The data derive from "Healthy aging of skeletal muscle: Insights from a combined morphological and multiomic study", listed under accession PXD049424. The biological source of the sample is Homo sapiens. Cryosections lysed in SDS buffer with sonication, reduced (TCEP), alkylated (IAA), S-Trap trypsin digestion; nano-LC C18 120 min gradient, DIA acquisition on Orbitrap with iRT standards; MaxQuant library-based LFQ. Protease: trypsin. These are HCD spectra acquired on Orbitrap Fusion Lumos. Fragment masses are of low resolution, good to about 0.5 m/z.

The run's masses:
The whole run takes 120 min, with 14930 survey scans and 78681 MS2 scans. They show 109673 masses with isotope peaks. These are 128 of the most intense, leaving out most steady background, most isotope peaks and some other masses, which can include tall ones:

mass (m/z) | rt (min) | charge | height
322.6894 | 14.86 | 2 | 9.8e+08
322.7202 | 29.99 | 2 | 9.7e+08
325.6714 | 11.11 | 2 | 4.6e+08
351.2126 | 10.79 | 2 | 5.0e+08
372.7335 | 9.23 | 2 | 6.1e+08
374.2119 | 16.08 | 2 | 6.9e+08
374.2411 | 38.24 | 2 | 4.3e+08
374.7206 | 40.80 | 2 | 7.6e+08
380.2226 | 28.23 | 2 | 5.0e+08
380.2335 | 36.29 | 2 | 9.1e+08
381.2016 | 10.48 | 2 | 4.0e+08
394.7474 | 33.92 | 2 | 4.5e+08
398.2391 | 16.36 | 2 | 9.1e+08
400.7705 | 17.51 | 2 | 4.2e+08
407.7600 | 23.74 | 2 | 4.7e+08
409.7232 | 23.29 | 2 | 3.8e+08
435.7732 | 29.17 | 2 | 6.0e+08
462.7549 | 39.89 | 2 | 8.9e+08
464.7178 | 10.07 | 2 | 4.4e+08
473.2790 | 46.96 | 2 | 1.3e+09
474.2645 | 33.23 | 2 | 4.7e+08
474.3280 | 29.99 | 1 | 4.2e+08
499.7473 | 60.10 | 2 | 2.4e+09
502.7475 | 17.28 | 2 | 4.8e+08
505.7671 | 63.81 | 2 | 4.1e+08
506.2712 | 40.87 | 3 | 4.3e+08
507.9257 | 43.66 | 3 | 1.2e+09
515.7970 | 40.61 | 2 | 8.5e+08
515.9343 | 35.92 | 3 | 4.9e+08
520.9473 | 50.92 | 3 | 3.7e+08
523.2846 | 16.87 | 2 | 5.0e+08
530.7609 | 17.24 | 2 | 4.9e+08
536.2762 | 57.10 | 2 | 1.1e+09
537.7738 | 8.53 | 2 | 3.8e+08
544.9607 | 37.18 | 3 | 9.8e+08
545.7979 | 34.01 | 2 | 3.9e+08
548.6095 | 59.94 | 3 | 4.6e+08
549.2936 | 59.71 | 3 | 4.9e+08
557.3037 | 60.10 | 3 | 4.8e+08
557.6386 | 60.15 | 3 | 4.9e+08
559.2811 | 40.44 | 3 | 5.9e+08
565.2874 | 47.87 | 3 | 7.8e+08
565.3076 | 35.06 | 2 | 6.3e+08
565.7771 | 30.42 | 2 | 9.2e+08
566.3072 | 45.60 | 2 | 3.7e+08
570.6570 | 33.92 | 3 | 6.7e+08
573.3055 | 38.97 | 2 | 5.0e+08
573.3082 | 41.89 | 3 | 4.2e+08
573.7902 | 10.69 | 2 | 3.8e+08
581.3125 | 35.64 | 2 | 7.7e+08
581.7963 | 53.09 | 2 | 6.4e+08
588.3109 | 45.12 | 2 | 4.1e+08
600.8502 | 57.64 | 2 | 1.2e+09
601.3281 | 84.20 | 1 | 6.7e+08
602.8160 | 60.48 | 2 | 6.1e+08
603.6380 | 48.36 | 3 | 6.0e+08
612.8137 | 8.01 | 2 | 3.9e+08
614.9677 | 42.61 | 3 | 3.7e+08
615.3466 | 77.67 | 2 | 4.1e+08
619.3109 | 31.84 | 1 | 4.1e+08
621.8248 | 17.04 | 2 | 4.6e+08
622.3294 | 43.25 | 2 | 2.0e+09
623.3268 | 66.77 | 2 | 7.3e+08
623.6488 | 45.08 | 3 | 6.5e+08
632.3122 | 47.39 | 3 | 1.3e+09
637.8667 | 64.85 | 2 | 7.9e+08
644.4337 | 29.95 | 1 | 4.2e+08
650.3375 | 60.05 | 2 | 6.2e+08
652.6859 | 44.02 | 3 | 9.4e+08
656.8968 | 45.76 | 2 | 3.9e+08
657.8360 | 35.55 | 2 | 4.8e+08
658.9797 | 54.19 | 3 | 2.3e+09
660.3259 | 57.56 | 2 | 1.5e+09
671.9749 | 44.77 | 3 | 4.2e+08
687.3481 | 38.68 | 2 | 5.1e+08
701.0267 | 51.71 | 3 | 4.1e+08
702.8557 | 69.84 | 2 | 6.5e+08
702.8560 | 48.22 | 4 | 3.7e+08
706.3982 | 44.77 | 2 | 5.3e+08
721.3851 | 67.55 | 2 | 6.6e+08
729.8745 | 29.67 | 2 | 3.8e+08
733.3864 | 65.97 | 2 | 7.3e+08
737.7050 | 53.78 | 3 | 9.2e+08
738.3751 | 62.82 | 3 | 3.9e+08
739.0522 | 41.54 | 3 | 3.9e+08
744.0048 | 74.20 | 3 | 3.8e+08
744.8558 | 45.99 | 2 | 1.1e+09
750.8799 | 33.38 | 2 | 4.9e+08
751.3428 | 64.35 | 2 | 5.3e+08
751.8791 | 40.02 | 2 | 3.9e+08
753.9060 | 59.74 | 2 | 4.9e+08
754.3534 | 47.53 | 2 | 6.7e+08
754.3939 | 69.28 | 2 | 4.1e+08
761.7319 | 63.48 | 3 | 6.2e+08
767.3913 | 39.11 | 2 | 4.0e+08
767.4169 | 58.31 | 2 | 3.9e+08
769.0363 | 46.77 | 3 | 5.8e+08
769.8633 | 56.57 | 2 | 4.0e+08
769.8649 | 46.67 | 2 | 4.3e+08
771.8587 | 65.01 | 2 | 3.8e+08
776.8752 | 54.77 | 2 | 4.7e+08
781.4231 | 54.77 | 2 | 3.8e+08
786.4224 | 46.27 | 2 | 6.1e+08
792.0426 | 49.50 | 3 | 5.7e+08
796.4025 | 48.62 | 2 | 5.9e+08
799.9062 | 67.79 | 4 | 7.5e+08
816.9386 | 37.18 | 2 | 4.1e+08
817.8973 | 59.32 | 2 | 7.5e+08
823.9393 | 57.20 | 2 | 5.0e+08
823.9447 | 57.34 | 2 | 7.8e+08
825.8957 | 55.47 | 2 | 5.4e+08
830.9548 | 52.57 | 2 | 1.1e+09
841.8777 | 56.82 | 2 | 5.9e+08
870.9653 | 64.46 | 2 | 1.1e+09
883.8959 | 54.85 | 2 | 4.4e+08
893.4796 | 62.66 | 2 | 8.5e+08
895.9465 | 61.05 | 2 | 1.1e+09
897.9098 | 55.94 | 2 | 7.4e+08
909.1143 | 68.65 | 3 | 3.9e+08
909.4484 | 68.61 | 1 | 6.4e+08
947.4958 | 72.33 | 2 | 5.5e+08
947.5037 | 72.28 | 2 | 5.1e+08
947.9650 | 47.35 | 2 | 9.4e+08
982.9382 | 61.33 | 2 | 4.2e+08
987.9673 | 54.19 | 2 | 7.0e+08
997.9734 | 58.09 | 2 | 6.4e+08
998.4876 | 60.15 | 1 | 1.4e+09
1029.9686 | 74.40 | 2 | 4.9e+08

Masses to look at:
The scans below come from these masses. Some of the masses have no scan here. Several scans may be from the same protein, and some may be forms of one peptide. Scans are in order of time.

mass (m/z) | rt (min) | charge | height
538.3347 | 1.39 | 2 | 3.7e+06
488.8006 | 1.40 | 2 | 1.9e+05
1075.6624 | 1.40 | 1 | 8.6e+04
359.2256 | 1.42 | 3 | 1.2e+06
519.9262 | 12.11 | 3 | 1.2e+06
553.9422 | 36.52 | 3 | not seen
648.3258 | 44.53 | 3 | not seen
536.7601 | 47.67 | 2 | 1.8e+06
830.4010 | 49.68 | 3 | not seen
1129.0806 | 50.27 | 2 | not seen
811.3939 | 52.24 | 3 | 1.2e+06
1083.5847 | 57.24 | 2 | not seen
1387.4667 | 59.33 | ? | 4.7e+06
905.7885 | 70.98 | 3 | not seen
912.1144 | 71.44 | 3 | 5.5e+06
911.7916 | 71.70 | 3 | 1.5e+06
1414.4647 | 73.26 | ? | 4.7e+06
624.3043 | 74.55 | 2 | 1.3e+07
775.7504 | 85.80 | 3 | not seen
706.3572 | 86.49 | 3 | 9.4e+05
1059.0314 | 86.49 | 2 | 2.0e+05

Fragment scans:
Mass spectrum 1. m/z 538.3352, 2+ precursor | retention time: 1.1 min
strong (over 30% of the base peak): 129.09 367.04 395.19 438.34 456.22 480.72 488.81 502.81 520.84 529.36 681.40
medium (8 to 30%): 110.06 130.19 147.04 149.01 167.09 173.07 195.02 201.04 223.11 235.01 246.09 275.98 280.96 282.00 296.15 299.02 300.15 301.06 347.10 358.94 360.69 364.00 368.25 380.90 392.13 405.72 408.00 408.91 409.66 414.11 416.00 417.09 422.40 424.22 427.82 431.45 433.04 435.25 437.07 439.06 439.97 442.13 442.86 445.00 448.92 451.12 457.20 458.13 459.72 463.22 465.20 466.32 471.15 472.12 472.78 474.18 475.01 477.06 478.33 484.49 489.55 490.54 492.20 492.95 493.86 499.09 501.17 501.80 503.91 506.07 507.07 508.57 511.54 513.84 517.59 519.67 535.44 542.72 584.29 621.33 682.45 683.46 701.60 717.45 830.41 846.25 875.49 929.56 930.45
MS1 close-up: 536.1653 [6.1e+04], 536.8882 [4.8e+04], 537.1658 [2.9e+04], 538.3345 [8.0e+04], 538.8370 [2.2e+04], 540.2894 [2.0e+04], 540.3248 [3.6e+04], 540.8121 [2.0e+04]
What each peak is: 147.04 is y1 +K | 246.09 is y2 +V | 456.22 is y4 +PI | 584.29 is y5 +K | 681.40 is y6 +P | 875.49 is y8 +GH | 488.81 is y9++ +T | 201.04 is b2 +VT | 395.19 is b4 +GH | 492.20 is b5 +P | 830.41 is b8 +KPI | 929.56 is b9 +V | 129.09 is y1-H2O | 474.18 is b5-H2O | 173.07 is a2 | 438.34 is y8++ or y4-H2O | 529.36 is precursor-H2O++ | 110.06 is imm H | 457.20 is y4 isotope | 682.45 is y6 isotope | 930.45 is b9 isotope
Assignment: VTGHPKPIVK [99%]
From: Titin (TTN, Q8WZ42)

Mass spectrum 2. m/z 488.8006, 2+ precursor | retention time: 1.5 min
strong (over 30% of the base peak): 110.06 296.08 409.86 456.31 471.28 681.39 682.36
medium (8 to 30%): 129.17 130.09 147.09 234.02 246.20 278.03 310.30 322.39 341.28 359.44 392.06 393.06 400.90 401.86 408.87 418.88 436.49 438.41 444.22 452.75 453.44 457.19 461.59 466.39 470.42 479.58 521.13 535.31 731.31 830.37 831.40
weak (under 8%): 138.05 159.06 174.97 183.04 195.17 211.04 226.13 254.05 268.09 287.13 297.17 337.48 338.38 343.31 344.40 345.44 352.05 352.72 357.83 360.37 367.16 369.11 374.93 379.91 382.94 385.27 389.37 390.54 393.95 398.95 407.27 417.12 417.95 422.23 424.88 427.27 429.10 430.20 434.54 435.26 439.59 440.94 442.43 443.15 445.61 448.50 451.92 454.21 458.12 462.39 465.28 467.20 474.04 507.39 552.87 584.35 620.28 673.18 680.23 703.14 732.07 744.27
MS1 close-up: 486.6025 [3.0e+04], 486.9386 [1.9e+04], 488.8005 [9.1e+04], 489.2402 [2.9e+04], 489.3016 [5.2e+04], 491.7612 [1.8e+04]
Compared with scan 1, this peptide measures about 99.07 Da lighter. The two peak together, so the shorter may have broken off the longer in the ion source. Shared peaks include that scan's y1, y2, y4, y5 and y6. Moved by the same mass: scan 1's b4 to 296.08 (b3 here), b5 to 393.06 (b4 here), b8 to 731.31 (b7 here), b9 to 830.37 (b8 here).
What each peak is: 147.09 is y1 +K | 246.20 is y2 +V | 359.44 is y3 +I | 456.31 is y4 +P | 584.35 is y5 +K | 681.39 is y6 +P | 409.86 is y7++ +H | 438.41 is y8++ +G | 159.06 is b2 +TG | 296.08 is b3 +H | 393.06 is b4 +P | 521.13 is b5 +K | 731.31 is b7 +PI | 830.37 is b8 +V | 129.17 is y1-H2O | 278.03 is b3-H2O | 268.09 is a3 | 341.28 is y3-H2O or y6++ | 479.58 is precursor-H2O++ | 110.06 is imm H | 682.36 is y6 isotope | 831.40 is b8 isotope
Assignment: TGHPKPIVK [99%]
From: Titin (TTN, Q8WZ42)

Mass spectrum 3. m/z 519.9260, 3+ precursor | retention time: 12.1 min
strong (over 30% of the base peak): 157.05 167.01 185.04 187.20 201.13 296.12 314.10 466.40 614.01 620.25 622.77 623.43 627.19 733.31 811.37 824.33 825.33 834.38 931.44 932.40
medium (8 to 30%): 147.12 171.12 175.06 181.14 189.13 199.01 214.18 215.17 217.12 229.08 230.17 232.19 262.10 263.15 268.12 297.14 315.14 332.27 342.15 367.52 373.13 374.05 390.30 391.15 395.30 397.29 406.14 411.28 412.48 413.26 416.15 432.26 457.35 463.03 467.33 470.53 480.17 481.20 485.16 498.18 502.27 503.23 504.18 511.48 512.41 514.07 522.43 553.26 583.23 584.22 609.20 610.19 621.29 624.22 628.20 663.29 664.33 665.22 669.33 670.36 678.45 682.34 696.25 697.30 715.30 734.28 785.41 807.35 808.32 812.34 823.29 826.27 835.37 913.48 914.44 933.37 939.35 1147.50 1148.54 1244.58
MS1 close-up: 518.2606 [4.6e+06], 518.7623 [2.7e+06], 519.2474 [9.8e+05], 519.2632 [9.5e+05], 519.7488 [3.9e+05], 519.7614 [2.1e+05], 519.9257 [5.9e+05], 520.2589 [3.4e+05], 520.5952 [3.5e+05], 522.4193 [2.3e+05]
What each peak is: 147.12 is y1 +K | 262.10 is y2 +D | 391.15 is y3 +E | 620.25 is y5 +TK | 733.31 is y6 +I | 834.38 is y7 +T | 931.44 is y8 +P | 466.40 is y8++ | 1147.50 is y10 +SE | 1244.58 is y11 +P | 622.77 is y11++ | 185.04 is b2 +PS | 314.10 is b3 +E | 498.18 is b5 +PS | 627.19 is b6 +E | 825.33 is b8 +PT | 413.26 is b8++ | 373.13 is y3-H2O | 715.30 is y6-H2O | 167.01 is b2-H2O | 480.17 is b5-H2O | 609.20 is b6-H2O | 807.35 is b8-H2O | 157.05 is a2 | 514.07 is precursor-H2O+++ | 481.20 is b5-H2O isotope | 610.19 is b6-H2O isotope | 621.29 is y5 isotope | 628.20 is b6 isotope | 734.28 is y6 isotope | 808.32 is b8-H2O isotope | 826.27 is b8 isotope | 835.37 is y7 isotope | 932.40 is y8 isotope | 1148.54 is y10 isotope
Assignment: PSEPSEPTITKEDK [99%]
From: Titin (TTN, Q8WZ42)

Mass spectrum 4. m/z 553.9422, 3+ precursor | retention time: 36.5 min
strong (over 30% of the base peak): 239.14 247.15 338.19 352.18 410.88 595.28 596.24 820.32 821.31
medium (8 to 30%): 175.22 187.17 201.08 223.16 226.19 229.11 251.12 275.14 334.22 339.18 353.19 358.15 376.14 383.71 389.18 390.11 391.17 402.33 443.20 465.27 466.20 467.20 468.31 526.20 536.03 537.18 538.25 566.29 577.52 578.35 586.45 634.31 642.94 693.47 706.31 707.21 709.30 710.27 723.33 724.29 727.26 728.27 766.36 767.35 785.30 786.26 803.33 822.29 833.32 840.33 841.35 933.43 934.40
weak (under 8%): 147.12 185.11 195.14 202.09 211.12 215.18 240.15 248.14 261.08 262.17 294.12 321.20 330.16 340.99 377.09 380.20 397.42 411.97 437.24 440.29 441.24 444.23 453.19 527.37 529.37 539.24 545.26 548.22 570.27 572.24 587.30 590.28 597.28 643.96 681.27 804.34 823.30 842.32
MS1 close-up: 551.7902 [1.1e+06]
What each peak is: 175.22 is y1 +R | 338.19 is y2 +Y | 467.20 is y3 +E | 538.25 is y4 +A | 595.28 is y5 +G | 723.33 is y6 +Q | 820.32 is y7 +P | 410.88 is y7++ | 933.43 is y8 +L | 536.03 is y9++ +H | 586.45 is y10++ +T | 642.94 is y11++ +L | 766.36 is y13++ +YT[Dehydrated] | 376.14 is b3 +EYT[Dehydrated] | 590.28 is b5 +LT | 727.26 is b6 +H | 840.33 is b7 +L | 706.31 is y6-NH3 | 275.14 is b2-H2O | 358.15 is b3-H2O | 572.24 is b5-H2O | 709.30 is b6-H2O | 377.09 is b3 isotope | 468.31 is y3 isotope | 539.24 is y4 isotope | 596.24 is y5 isotope | 710.27 is b6-H2O isotope | 724.29 is y6 isotope | 728.27 is b6 isotope | 821.31 is y7 isotope | 934.40 is y8 isotope
Assignment: EYT[Dehydrated]LTHLPQGAEYR [45%] / E[Dehydrated]YTLTHLPQGAEYR [40%] / other [15%]
These differ only in where the modification sits.
From: Titin (TTN, Q8WZ42)

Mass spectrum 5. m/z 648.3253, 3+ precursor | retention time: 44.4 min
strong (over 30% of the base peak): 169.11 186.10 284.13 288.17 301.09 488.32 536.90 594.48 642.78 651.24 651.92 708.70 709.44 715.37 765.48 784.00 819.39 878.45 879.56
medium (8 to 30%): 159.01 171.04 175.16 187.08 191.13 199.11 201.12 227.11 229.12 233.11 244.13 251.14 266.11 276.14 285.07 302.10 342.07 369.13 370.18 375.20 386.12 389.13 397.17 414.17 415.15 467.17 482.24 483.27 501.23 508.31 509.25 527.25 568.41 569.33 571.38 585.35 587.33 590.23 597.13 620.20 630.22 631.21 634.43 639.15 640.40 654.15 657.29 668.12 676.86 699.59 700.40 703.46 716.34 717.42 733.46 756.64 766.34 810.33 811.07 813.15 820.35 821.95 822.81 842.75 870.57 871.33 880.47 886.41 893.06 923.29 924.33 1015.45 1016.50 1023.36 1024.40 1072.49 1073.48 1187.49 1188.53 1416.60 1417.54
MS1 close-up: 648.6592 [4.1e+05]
What each peak is: 175.16 is y1 +R | 276.14 is y2 +T | 375.20 is y3 +V | 488.32 is y4 +I | 587.33 is y5 +V | 715.37 is y6 +Q | 878.45 is y7 +Y | 1015.45 is y8 +H | 508.31 is y8++ | 1072.49 is y9 +G | 536.90 is y9++ | 594.48 is y10++ +N[Deamidated] | 651.24 is y11++ +N | 1416.60 is y12 +D | 708.70 is y12++ | 765.48 is y13++ +I | 821.95 is y14++ +L | 879.56 is y15++ +D | 186.10 is b2 +GQ | 301.09 is b3 +D | 414.17 is b4 +L | 527.25 is b5 +I | 569.33 is y5-H2O | 397.17 is b4-NH3 | 716.34 is y6 isotope | 1016.50 is y8 isotope | 1073.48 is y9 isotope | 1417.54 is y12 isotope
Assignment: GQDLIDNN[Deamidated]GHYQVIVTR [98%]
From: Titin (TTN, Q8WZ42)

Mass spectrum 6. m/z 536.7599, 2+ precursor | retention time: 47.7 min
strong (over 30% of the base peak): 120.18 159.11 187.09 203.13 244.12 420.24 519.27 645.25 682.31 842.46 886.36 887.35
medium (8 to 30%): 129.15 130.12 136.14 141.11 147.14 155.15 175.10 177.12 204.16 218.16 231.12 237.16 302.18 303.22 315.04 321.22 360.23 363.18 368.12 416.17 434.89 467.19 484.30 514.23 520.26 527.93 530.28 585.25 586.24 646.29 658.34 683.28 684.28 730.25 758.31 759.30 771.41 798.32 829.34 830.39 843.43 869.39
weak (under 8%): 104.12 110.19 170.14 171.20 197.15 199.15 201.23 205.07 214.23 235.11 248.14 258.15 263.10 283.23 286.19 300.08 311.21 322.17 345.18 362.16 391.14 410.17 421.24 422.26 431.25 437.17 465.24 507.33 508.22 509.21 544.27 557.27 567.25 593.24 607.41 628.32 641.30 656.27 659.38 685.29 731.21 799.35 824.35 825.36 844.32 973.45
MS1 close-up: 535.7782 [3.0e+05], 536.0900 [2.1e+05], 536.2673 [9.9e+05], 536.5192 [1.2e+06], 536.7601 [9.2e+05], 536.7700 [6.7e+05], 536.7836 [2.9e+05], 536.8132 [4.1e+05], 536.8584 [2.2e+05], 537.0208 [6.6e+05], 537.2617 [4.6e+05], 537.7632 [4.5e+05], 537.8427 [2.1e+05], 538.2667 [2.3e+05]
What each peak is: 147.14 is y1 +K | 218.16 is y2 +A | 321.22 is y3 +C | 420.24 is y4 +V | 519.27 is y5 +V | 682.31 is y6 +Y | 829.34 is y7 +F | 886.36 is y8 +G | 187.09 is b2 +DA | 244.12 is b3 +G | 391.14 is b4 +F | 129.15 is y1-H2O | 869.39 is y8-NH3 | 159.11 is a2 | 363.18 is a4 | 527.93 is precursor-H2O++ | 120.18 is imm F | 136.14 is imm Y | 421.24 is y4 isotope | 520.26 is y5 isotope | 683.28 is y6 isotope | 830.39 is y7 isotope | 887.35 is y8 isotope
Assignment: DAGFYVVCAK [99%]
From: Titin (TTN, Q8WZ42)

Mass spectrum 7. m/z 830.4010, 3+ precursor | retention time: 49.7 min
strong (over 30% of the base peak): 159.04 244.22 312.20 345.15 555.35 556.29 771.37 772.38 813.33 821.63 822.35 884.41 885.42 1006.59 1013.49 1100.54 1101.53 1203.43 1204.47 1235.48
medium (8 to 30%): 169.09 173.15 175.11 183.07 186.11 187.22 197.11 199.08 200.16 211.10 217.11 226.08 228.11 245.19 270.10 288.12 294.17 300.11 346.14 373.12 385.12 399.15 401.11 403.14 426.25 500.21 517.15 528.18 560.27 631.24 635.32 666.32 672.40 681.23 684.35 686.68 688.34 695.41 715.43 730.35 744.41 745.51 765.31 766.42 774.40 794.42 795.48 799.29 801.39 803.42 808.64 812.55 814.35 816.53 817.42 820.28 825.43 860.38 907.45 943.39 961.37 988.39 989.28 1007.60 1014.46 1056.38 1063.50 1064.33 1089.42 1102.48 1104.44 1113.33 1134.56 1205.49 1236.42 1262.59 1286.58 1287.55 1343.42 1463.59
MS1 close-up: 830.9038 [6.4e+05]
What each peak is: 244.22 is y2 +PK | 345.15 is y3 +T | 173.15 is y3++ | 555.35 is y5 +PI | 684.35 is y6 +E | 771.37 is y7 +S | 884.41 is y8 +I | 1013.49 is y9 +E | 1100.54 is y10 +S | 1286.58 is y11 +W | 816.53 is y14++ +ESE | 228.11 is b2 +VK | 517.15 is b4 +C[Carbamidomethyl]E | 631.24 is b5 +N | 744.41 is b6 +L | 801.39 is b7 +G | 401.11 is b7++ | 1203.43 is b11 | 695.41 is b12++ +W | 803.42 is b14++ +SE | 860.38 is b15++ +I | 226.08 is y2-H2O | 666.32 is y6-H2O | 211.10 is b2-NH3 | 500.21 is b4-NH3 | 794.42 is b14-H2O++ | 159.04 is imm W | 556.29 is y5 isotope | 772.38 is y7 isotope | 885.42 is y8 isotope | 1014.46 is y9 isotope | 1101.53 is y10 isotope | 1204.47 is b11 isotope | 1287.55 is y11 isotope
Assignment: VKC[Carbamidomethyl]ENLGGESEWSEISEPITPK [99%]
From: Titin (TTN, Q8WZ42)

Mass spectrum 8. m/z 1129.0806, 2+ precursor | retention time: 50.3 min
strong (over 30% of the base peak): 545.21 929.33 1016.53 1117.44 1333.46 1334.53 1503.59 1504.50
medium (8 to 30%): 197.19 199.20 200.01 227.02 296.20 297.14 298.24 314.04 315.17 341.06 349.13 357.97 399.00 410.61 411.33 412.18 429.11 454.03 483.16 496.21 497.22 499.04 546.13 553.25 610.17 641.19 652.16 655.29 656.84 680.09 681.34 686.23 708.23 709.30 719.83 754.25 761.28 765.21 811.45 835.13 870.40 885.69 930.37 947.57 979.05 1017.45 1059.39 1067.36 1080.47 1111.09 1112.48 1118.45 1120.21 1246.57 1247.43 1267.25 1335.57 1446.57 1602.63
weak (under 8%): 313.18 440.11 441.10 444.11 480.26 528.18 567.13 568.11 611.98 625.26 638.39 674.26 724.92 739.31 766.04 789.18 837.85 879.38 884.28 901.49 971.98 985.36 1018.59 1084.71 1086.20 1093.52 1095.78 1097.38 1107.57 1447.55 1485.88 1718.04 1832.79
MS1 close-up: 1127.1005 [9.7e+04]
What each peak is: 349.13 is y3 +VCK | 545.21 is y5 +PV | 674.26 is y6 +E | 761.28 is y7 +S | 929.33 is y9 +PA | 1016.53 is y10 +S | 1117.44 is y11 +T | 1246.57 is y12 +E | 1333.46 is y13 +S | 1446.57 is y14 +L | 1503.59 is y15 +G | 1602.63 is y16 +V | 227.02 is b2 +II | 298.24 is b3 +A | 655.29 is b6 +QND | 754.25 is b7 +V | 811.45 is b8 +G | 528.18 is y5-NH3 | 199.20 is a2 | 1112.48 is a11 | 1120.21 is precursor-H2O++ | 546.13 is y5 isotope | 930.37 is y9 isotope | 1017.45 is y10 isotope | 1118.45 is y11 isotope | 1247.43 is y12 isotope | 1334.53 is y13 isotope | 1447.55 is y14 isotope | 1504.50 is y15 isotope
Assignment: IIAQNDVGLSETSPASEPVVCK [90%]
From: Titin (TTN, Q8WZ42)

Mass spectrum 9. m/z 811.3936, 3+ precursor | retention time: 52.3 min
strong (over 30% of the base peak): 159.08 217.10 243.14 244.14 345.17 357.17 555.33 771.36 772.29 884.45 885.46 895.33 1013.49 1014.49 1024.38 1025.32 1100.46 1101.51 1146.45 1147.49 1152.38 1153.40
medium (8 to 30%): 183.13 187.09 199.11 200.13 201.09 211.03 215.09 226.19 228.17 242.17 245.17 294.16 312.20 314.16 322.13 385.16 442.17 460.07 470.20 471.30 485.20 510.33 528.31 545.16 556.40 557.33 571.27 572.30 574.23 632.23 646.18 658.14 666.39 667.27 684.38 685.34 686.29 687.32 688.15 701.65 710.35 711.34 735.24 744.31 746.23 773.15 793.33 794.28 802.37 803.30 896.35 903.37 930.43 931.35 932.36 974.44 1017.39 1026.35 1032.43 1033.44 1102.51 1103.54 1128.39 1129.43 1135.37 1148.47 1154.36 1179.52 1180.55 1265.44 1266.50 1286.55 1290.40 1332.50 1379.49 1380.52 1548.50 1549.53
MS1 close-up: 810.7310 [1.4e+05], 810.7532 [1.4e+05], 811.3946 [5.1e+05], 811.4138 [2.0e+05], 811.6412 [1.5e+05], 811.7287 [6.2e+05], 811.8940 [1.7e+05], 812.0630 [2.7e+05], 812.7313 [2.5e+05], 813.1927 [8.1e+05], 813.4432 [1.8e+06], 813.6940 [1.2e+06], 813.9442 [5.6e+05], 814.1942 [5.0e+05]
Relative to scan 7, this peptide measures about 57.02 Da lighter. Shared peaks include that scan's y3, y5, y6, y7, y8, y9, y10 and y11. Shifted by that mass: scan 7's b5 to 574.23, b6 to 687.32, b7 to 744.31, b11 to 1146.45.
What each peak is: 244.14 is y2 +PK | 345.17 is y3 +T | 555.33 is y5 +PI | 684.38 is y6 +E | 771.36 is y7 +S | 884.45 is y8 +I | 1013.49 is y9 +E | 1100.46 is y10 +S | 1286.55 is y11 +W | 228.17 is b2 +VK | 574.23 is b5 +CEN | 687.32 is b6 +L | 744.31 is b7 +G | 930.43 is b9 +GE | 1017.39 is b10 +S | 1146.45 is b11 +E | 1332.50 is b12 +W | 710.35 is b13++ +S | 442.17 is b4-H2O | 200.13 is a2 | 159.08 is imm W | 556.40 is y5 isotope | 772.29 is y7 isotope | 885.46 is y8 isotope | 1101.51 is y10 isotope | 1147.49 is b11 isotope
Assignment: VKCENLGGESEWSEISEPITPK [99%]
From: Titin (TTN, Q8WZ42)

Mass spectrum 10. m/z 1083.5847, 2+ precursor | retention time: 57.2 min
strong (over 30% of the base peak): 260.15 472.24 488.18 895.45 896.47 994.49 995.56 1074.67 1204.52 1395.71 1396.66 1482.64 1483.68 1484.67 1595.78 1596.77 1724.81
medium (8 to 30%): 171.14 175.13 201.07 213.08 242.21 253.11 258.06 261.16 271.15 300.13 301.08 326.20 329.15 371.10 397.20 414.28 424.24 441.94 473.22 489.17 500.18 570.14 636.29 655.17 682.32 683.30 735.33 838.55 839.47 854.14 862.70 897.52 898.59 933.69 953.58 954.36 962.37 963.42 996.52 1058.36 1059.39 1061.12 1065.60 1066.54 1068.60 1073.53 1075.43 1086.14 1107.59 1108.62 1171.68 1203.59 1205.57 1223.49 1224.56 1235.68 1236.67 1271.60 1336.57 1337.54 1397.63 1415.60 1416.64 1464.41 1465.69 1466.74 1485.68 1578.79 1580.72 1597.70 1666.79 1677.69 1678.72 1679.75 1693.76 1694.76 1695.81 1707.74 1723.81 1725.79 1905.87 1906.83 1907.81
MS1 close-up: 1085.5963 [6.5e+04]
What each peak is: 260.15 is y2 +IK | 472.24 is y4 +PD | 682.32 is y6 +PL | 838.55 is y7 +R | 895.45 is y8 +G | 994.49 is y9 +V | 1107.59 is y10 +I | 1236.67 is y11 +Q[Deamidated] | 1396.66 is y12 +C[Carbamidomethyl] | 1483.68 is y13 +S | 1596.77 is y14 +L | 1724.81 is y15 +Q | 171.14 is b2 +LG | 300.13 is b3 +E | 371.10 is b4 +A | 570.14 is b6 +AQ | 683.30 is b7 +L | 1271.60 is b12 | 1694.76 is b16 | 1906.83 is b18 +PD | 1465.69 is y13-H2O | 1578.79 is y14-H2O | 1677.69 is b16-NH3 | 1666.79 is a16 | 1074.67 is precursor-H2O++ | 896.47 is y8 isotope | 1108.62 is y10 isotope | 1397.63 is y12 isotope | 1466.74 is y13-H2O isotope | 1597.70 is y14 isotope | 1695.81 is b16 isotope | 1725.79 is y15 isotope | 1907.81 is b18 isotope
Assignment: LGEAAQLSC[Carbamidomethyl]Q[Deamidated]IVGRPLPDIK [85%] / LGEAAQLSC[Carbamidomethyl]QIVGRPLPDIK at M+1 [5%]
A deamidated peptide is hard to tell from a heavier isotope of the unmodified one.
From: Titin (TTN, Q8WZ42)

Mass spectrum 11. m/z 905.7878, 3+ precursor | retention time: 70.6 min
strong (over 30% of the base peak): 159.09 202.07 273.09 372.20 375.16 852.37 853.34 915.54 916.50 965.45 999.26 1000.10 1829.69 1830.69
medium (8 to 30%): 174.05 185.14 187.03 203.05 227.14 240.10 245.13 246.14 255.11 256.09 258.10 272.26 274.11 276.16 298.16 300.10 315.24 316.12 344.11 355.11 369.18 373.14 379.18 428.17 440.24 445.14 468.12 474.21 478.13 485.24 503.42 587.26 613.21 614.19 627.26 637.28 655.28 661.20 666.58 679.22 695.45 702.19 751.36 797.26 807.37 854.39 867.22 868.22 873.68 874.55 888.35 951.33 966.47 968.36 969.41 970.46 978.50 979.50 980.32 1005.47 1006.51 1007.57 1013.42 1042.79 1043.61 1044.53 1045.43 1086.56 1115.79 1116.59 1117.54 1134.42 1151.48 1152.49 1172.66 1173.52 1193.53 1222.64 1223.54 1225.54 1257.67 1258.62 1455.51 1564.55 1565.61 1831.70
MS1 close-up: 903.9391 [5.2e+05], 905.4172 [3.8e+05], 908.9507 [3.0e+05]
What each peak is: 276.16 is y2 +EK | 375.16 is y3 +V | 474.21 is y4 +V | 637.28 is y5 +Y | 751.36 is y6 +N | 852.37 is y7 +T | 965.45 is y8 +I | 1829.69 is y17 | 915.54 is y17++ | 979.50 is y18++ +K | 1172.66 is y21++ +ISW | 1257.67 is y23++ +AV | 202.07 is b2 +NS | 273.09 is b3 +A | 372.20 is b4 +V | 485.24 is b5 +I | 258.10 is y2-H2O | 255.11 is b3-H2O | 355.11 is b4-NH3 | 174.05 is a2 | 245.13 is a3 | 344.11 is a4 | 1151.48 is y9 or b11 | 1564.55 is y14 or b16 | 159.09 is imm W | 373.14 is b4 isotope | 853.34 is y7 isotope | 1830.69 is y17 isotope
Assignment: NSAVISWKPPADD[Dehydrated]GGSWITNYVVEK [35%] / NSAVISWKPPAD[Dehydrated]DGGSWITNYVVEK [35%] / NSAVISWKPPADDGGS[Dehydrated]WITNYVVEK [10%] / other [20%]
These differ only in where the modification sits.
From: Titin (TTN, Q8WZ42), if the peptide is right

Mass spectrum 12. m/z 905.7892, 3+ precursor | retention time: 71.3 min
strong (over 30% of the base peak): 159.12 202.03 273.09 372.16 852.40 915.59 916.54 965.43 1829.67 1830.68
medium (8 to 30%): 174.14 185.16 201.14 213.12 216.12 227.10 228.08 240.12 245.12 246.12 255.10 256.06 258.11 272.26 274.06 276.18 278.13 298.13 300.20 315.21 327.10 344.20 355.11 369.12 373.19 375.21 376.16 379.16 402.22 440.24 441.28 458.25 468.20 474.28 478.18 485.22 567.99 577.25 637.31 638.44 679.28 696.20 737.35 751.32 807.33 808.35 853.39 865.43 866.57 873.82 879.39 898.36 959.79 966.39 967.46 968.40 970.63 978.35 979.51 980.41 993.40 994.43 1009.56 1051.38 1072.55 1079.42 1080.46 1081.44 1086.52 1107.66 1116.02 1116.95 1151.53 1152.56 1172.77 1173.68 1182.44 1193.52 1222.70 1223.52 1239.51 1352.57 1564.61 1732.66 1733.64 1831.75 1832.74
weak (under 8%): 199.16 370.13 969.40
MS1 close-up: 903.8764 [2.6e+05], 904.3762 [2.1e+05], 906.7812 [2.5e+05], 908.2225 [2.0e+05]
What each peak is: 276.18 is y2 +EK | 375.21 is y3 +V | 474.28 is y4 +V | 637.31 is y5 +Y | 751.32 is y6 +N | 852.40 is y7 +T | 965.43 is y8 +I | 1151.53 is y9 +W | 1352.57 is y12 +GGS | 1829.67 is y17 | 915.59 is y17++ | 979.51 is y18++ +K | 1072.55 is y19++ +W | 1116.02 is y20++ +S | 1172.77 is y21++ +I | 202.03 is b2 +NS | 273.09 is b3 +A | 372.16 is b4 +V | 485.22 is b5 +I | 1080.46 is b10 | 258.11 is y2-H2O | 255.10 is b3-H2O | 256.06 is b3-NH3 | 355.11 is b4-NH3 | 468.20 is b5-NH3 | 174.14 is a2 | 245.12 is a3 | 344.20 is a4 | 1564.61 is y14 or b16 | 159.12 is imm W | 373.19 is b4 isotope | 376.16 is y3 isotope | 853.39 is y7 isotope | 966.39 is y8 isotope | 1081.44 is b10 isotope | 1152.56 is y9 isotope | 1830.68 is y17 isotope
Assignment: NSAVISWKPPADD[Dehydrated]GGSWITNYVVEK [40%] / NSAVISWKPPAD[Dehydrated]DGGSWITNYVVEK [40%] / other [20%]
These differ only in where the modification sits.
From: Titin (TTN, Q8WZ42)

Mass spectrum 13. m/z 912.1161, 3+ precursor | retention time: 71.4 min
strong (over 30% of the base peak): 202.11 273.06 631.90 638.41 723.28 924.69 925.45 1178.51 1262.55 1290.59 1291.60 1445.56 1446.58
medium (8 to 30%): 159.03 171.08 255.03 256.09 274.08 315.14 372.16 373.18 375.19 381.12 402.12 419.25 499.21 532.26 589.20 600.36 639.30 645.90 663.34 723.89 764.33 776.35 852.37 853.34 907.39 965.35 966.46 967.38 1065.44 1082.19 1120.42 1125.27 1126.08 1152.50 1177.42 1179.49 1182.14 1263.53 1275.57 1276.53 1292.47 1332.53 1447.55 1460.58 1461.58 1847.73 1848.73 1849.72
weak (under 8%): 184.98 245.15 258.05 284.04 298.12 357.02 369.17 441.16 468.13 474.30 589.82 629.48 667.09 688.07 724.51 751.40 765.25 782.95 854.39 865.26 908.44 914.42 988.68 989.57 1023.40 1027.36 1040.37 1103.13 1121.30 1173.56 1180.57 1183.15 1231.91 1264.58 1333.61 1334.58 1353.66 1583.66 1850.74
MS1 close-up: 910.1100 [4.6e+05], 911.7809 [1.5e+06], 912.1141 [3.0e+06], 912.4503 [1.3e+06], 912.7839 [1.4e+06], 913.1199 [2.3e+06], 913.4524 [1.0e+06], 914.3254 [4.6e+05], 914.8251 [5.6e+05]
What each peak is: 375.19 is y3 +VEK | 474.30 is y4 +V | 1152.50 is y9 | 1353.66 is y12 +GGS | 1583.66 is y14 +DD | 1848.73 is y17 +PPA | 924.69 is y17++ | 1082.19 is y19++ +WK | 1182.14 is y21++ +IS | 1231.91 is y22++ +V | 202.11 is b2 +NS | 273.06 is b3 +A | 372.16 is b4 +V | 258.05 is y2-H2O | 184.98 is b2-NH3 | 255.03 is b3-H2O | 468.13 is b5-NH3 | 965.35 is b9-H2O | 245.15 is a3 | 159.03 is imm W | 1849.72 is y17 isotope
Assignment: NSAVISWKPPADDGGSWITN[Deamidated]YVVEK [50%] / other [50%]
From: Titin (TTN, Q8WZ42), if the peptide is right

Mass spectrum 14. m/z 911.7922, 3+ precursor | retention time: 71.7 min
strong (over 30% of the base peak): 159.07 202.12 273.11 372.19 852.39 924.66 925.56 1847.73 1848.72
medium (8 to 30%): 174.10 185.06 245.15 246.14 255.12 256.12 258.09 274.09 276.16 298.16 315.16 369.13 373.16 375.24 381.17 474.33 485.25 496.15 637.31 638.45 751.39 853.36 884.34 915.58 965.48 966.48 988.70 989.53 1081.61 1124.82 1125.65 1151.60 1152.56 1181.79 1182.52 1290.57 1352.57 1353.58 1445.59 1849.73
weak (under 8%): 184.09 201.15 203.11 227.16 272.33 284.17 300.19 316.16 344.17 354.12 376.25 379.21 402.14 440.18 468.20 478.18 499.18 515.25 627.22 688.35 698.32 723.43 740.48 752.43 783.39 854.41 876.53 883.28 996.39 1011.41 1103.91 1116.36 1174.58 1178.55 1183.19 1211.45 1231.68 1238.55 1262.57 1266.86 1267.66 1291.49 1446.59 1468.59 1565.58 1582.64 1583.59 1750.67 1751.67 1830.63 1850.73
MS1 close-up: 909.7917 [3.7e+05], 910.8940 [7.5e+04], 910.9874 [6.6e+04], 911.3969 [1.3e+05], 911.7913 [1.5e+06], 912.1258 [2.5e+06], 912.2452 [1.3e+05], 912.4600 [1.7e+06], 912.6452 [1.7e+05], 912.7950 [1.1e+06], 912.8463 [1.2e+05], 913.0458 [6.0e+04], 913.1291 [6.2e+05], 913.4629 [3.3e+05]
What each peak is: 276.16 is y2 +EK | 375.24 is y3 +V | 474.33 is y4 +V | 637.31 is y5 +Y | 751.39 is y6 +N | 852.39 is y7 +T | 965.48 is y8 +I | 1238.55 is y10 +SW | 1352.57 is y12 +GG | 1847.73 is y17 | 924.66 is y17++ | 988.70 is y18++ +K | 1081.61 is y19++ +W | 1124.82 is y20++ +S | 1181.79 is y21++ +I | 1266.86 is y23++ +AV | 202.12 is b2 +NS | 273.11 is b3 +A | 372.19 is b4 +V | 485.25 is b5 +I | 258.09 is y2-H2O | 915.58 is y17-H2O++ | 184.09 is b2-H2O | 185.06 is b2-NH3 | 255.12 is b3-H2O | 354.12 is b4-H2O | 468.20 is b5-NH3 | 174.10 is a2 | 245.15 is a3 | 344.17 is a4 | 1151.60 is y9 or b11 | 159.07 is imm W | 373.16 is b4 isotope | 752.43 is y6 isotope | 853.36 is y7 isotope | 1848.72 is y17 isotope
Assignment: NSAVISWKPPADDGGSWITNYVVEK [99%]
From: Titin (TTN, Q8WZ42)

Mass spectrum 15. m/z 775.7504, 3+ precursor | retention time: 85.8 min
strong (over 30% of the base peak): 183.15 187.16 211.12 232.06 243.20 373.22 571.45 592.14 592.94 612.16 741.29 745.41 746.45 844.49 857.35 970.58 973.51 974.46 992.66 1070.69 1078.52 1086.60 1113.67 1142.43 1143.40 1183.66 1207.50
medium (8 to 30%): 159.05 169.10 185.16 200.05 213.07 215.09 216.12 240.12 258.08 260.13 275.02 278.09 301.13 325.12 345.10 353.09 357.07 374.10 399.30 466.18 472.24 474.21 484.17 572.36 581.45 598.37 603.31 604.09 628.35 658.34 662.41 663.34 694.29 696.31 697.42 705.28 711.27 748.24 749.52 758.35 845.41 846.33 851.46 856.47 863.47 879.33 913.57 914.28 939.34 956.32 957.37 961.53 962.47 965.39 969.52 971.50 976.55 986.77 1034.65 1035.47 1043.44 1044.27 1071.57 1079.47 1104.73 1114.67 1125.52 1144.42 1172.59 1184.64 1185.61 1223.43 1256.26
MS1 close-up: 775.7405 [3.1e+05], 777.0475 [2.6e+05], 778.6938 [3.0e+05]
What each peak is: 260.13 is y2 +IK | 373.22 is y3 +I | 472.24 is y4 +V | 571.45 is y5 +V | 658.34 is y6 +S | 745.41 is y7 +S | 844.49 is y8 +V | 973.51 is y9 +E | 1086.60 is y10 +L | 1183.66 is y11 +P | 592.14 is y11++ | 913.57 is y17++ | 970.58 is y18++ +N | 1034.65 is y19++ +Q | 1113.67 is y21++ +SA | 258.08 is b3 +VSA | 748.24 is b7 | 1142.43 is b11 | 741.29 is b14++ +PLE | 240.12 is b3-H2O | 159.05 is a2 | 187.16 is b2 or y3++ | 746.45 is y7 isotope | 845.41 is y8 isotope | 974.46 is y9 isotope | 1143.40 is b11 isotope | 1184.64 is y11 isotope
Assignment: VSAQNTFGISDPLEVSSVVIIK + a sodium ion in place of a proton (+21.982 Da) (site open) [90%]
From: Titin (TTN, Q8WZ42)

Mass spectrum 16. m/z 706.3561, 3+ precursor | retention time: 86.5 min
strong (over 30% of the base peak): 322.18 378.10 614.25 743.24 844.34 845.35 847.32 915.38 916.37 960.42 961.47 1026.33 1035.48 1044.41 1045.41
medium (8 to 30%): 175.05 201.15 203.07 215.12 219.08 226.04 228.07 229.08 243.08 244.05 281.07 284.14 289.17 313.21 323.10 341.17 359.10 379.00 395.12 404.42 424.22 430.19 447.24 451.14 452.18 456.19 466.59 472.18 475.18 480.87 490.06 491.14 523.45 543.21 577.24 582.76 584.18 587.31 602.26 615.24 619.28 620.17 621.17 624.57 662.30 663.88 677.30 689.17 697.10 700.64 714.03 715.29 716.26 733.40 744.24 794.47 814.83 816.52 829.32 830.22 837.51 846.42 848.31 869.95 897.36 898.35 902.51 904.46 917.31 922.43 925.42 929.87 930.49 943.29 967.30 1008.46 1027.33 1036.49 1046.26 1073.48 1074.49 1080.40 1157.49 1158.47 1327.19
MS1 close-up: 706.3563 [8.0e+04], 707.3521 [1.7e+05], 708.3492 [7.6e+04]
What each peak is: 175.05 is y1 +R | 322.18 is y2 +F | 451.14 is y3 +E | 614.25 is y4 +Y | 743.24 is y5 +E | 844.34 is y6 +T | 915.38 is y7 +A | 1044.41 is y8 +E | 1157.49 is y9 +L | 733.40 is b6 | 847.32 is b8 +GG | 424.22 is b8++ | 960.42 is b9 +L | 480.87 is b9++ | 1073.48 is b10 +L | 897.36 is y7-H2O | 715.29 is b6-H2O | 716.26 is b6-NH3 | 829.32 is b8-H2O | 226.04 is b2-H2O or y3++ | 602.26 is b5-H2O or b11++ | 898.35 is b16++ or y7-NH3 | 700.64 is precursor-H2O+++ | 615.24 is y4 isotope | 744.24 is y5 isotope | 845.35 is y6 isotope | 848.31 is b8 isotope | 916.37 is y7 isotope | 961.47 is b9 isotope | 1045.41 is y8 isotope | 1074.49 is b10 isotope | 1158.47 is y9 isotope
Assignment: DKQFTIGGLLEATEYEFR [99%]
From: Titin (TTN, Q8WZ42)

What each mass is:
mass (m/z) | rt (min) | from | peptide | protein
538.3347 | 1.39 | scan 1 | VTGHPKPIVK | TTN
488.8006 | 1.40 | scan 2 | TGHPKPIVK | TTN
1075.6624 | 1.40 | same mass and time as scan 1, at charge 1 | VTGHPKPIVK | TTN
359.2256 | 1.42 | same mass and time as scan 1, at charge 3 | VTGHPKPIVK | TTN
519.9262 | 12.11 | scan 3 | PSEPSEPTITKEDK | TTN
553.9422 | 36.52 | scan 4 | EYT[Dehydrated]LTHLPQGAEYR (site uncertain) | TTN
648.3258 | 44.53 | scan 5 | GQDLIDNN[Deamidated]GHYQVIVTR | TTN
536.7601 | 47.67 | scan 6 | DAGFYVVCAK | TTN
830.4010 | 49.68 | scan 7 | VKC[Carbamidomethyl]ENLGGESEWSEISEPITPK | TTN
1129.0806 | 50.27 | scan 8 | IIAQNDVGLSETSPASEPVVCK | TTN
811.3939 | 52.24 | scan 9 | VKCENLGGESEWSEISEPITPK | TTN
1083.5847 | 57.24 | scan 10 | LGEAAQLSC[Carbamidomethyl]Q[Deamidated]IVGRPLPDIK | TTN
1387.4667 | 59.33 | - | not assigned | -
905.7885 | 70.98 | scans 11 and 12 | NSAVISWKPPADD[Dehydrated]GGSWITNYVVEK (site uncertain) | TTN
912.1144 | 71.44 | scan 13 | NSAVISWKPPADDGGSWITN[Deamidated]YVVEK (uncertain) | TTN, if the peptide is right
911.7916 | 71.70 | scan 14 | NSAVISWKPPADDGGSWITNYVVEK | TTN
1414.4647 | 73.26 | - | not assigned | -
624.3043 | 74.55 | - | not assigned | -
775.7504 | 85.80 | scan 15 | VSAQNTFGISDPLEVSSVVIIK and a sodium ion in place of a proton (+21.982 Da), position not fixed by the fragments | TTN
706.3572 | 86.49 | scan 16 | DKQFTIGGLLEATEYEFR | TTN
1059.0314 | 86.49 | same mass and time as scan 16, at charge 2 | DKQFTIGGLLEATEYEFR | TTN

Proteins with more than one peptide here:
- Scans 1, 2, 3, 4, 5, 6, 7, 8, 9, 10, 12, 14, 15 and 16: 12 peptides of Titin (TTN, Q8WZ42). These scans cover residues 31018-31031, 31331-31352, 31414-31431, 31473-31492, 31665-31689, 31725-31746, 31826-31847, 31878-31887, 31991-32007, 32022-32031 and 32132-32145 of its 34350 residues. Scans 11 and 13 may belong here too.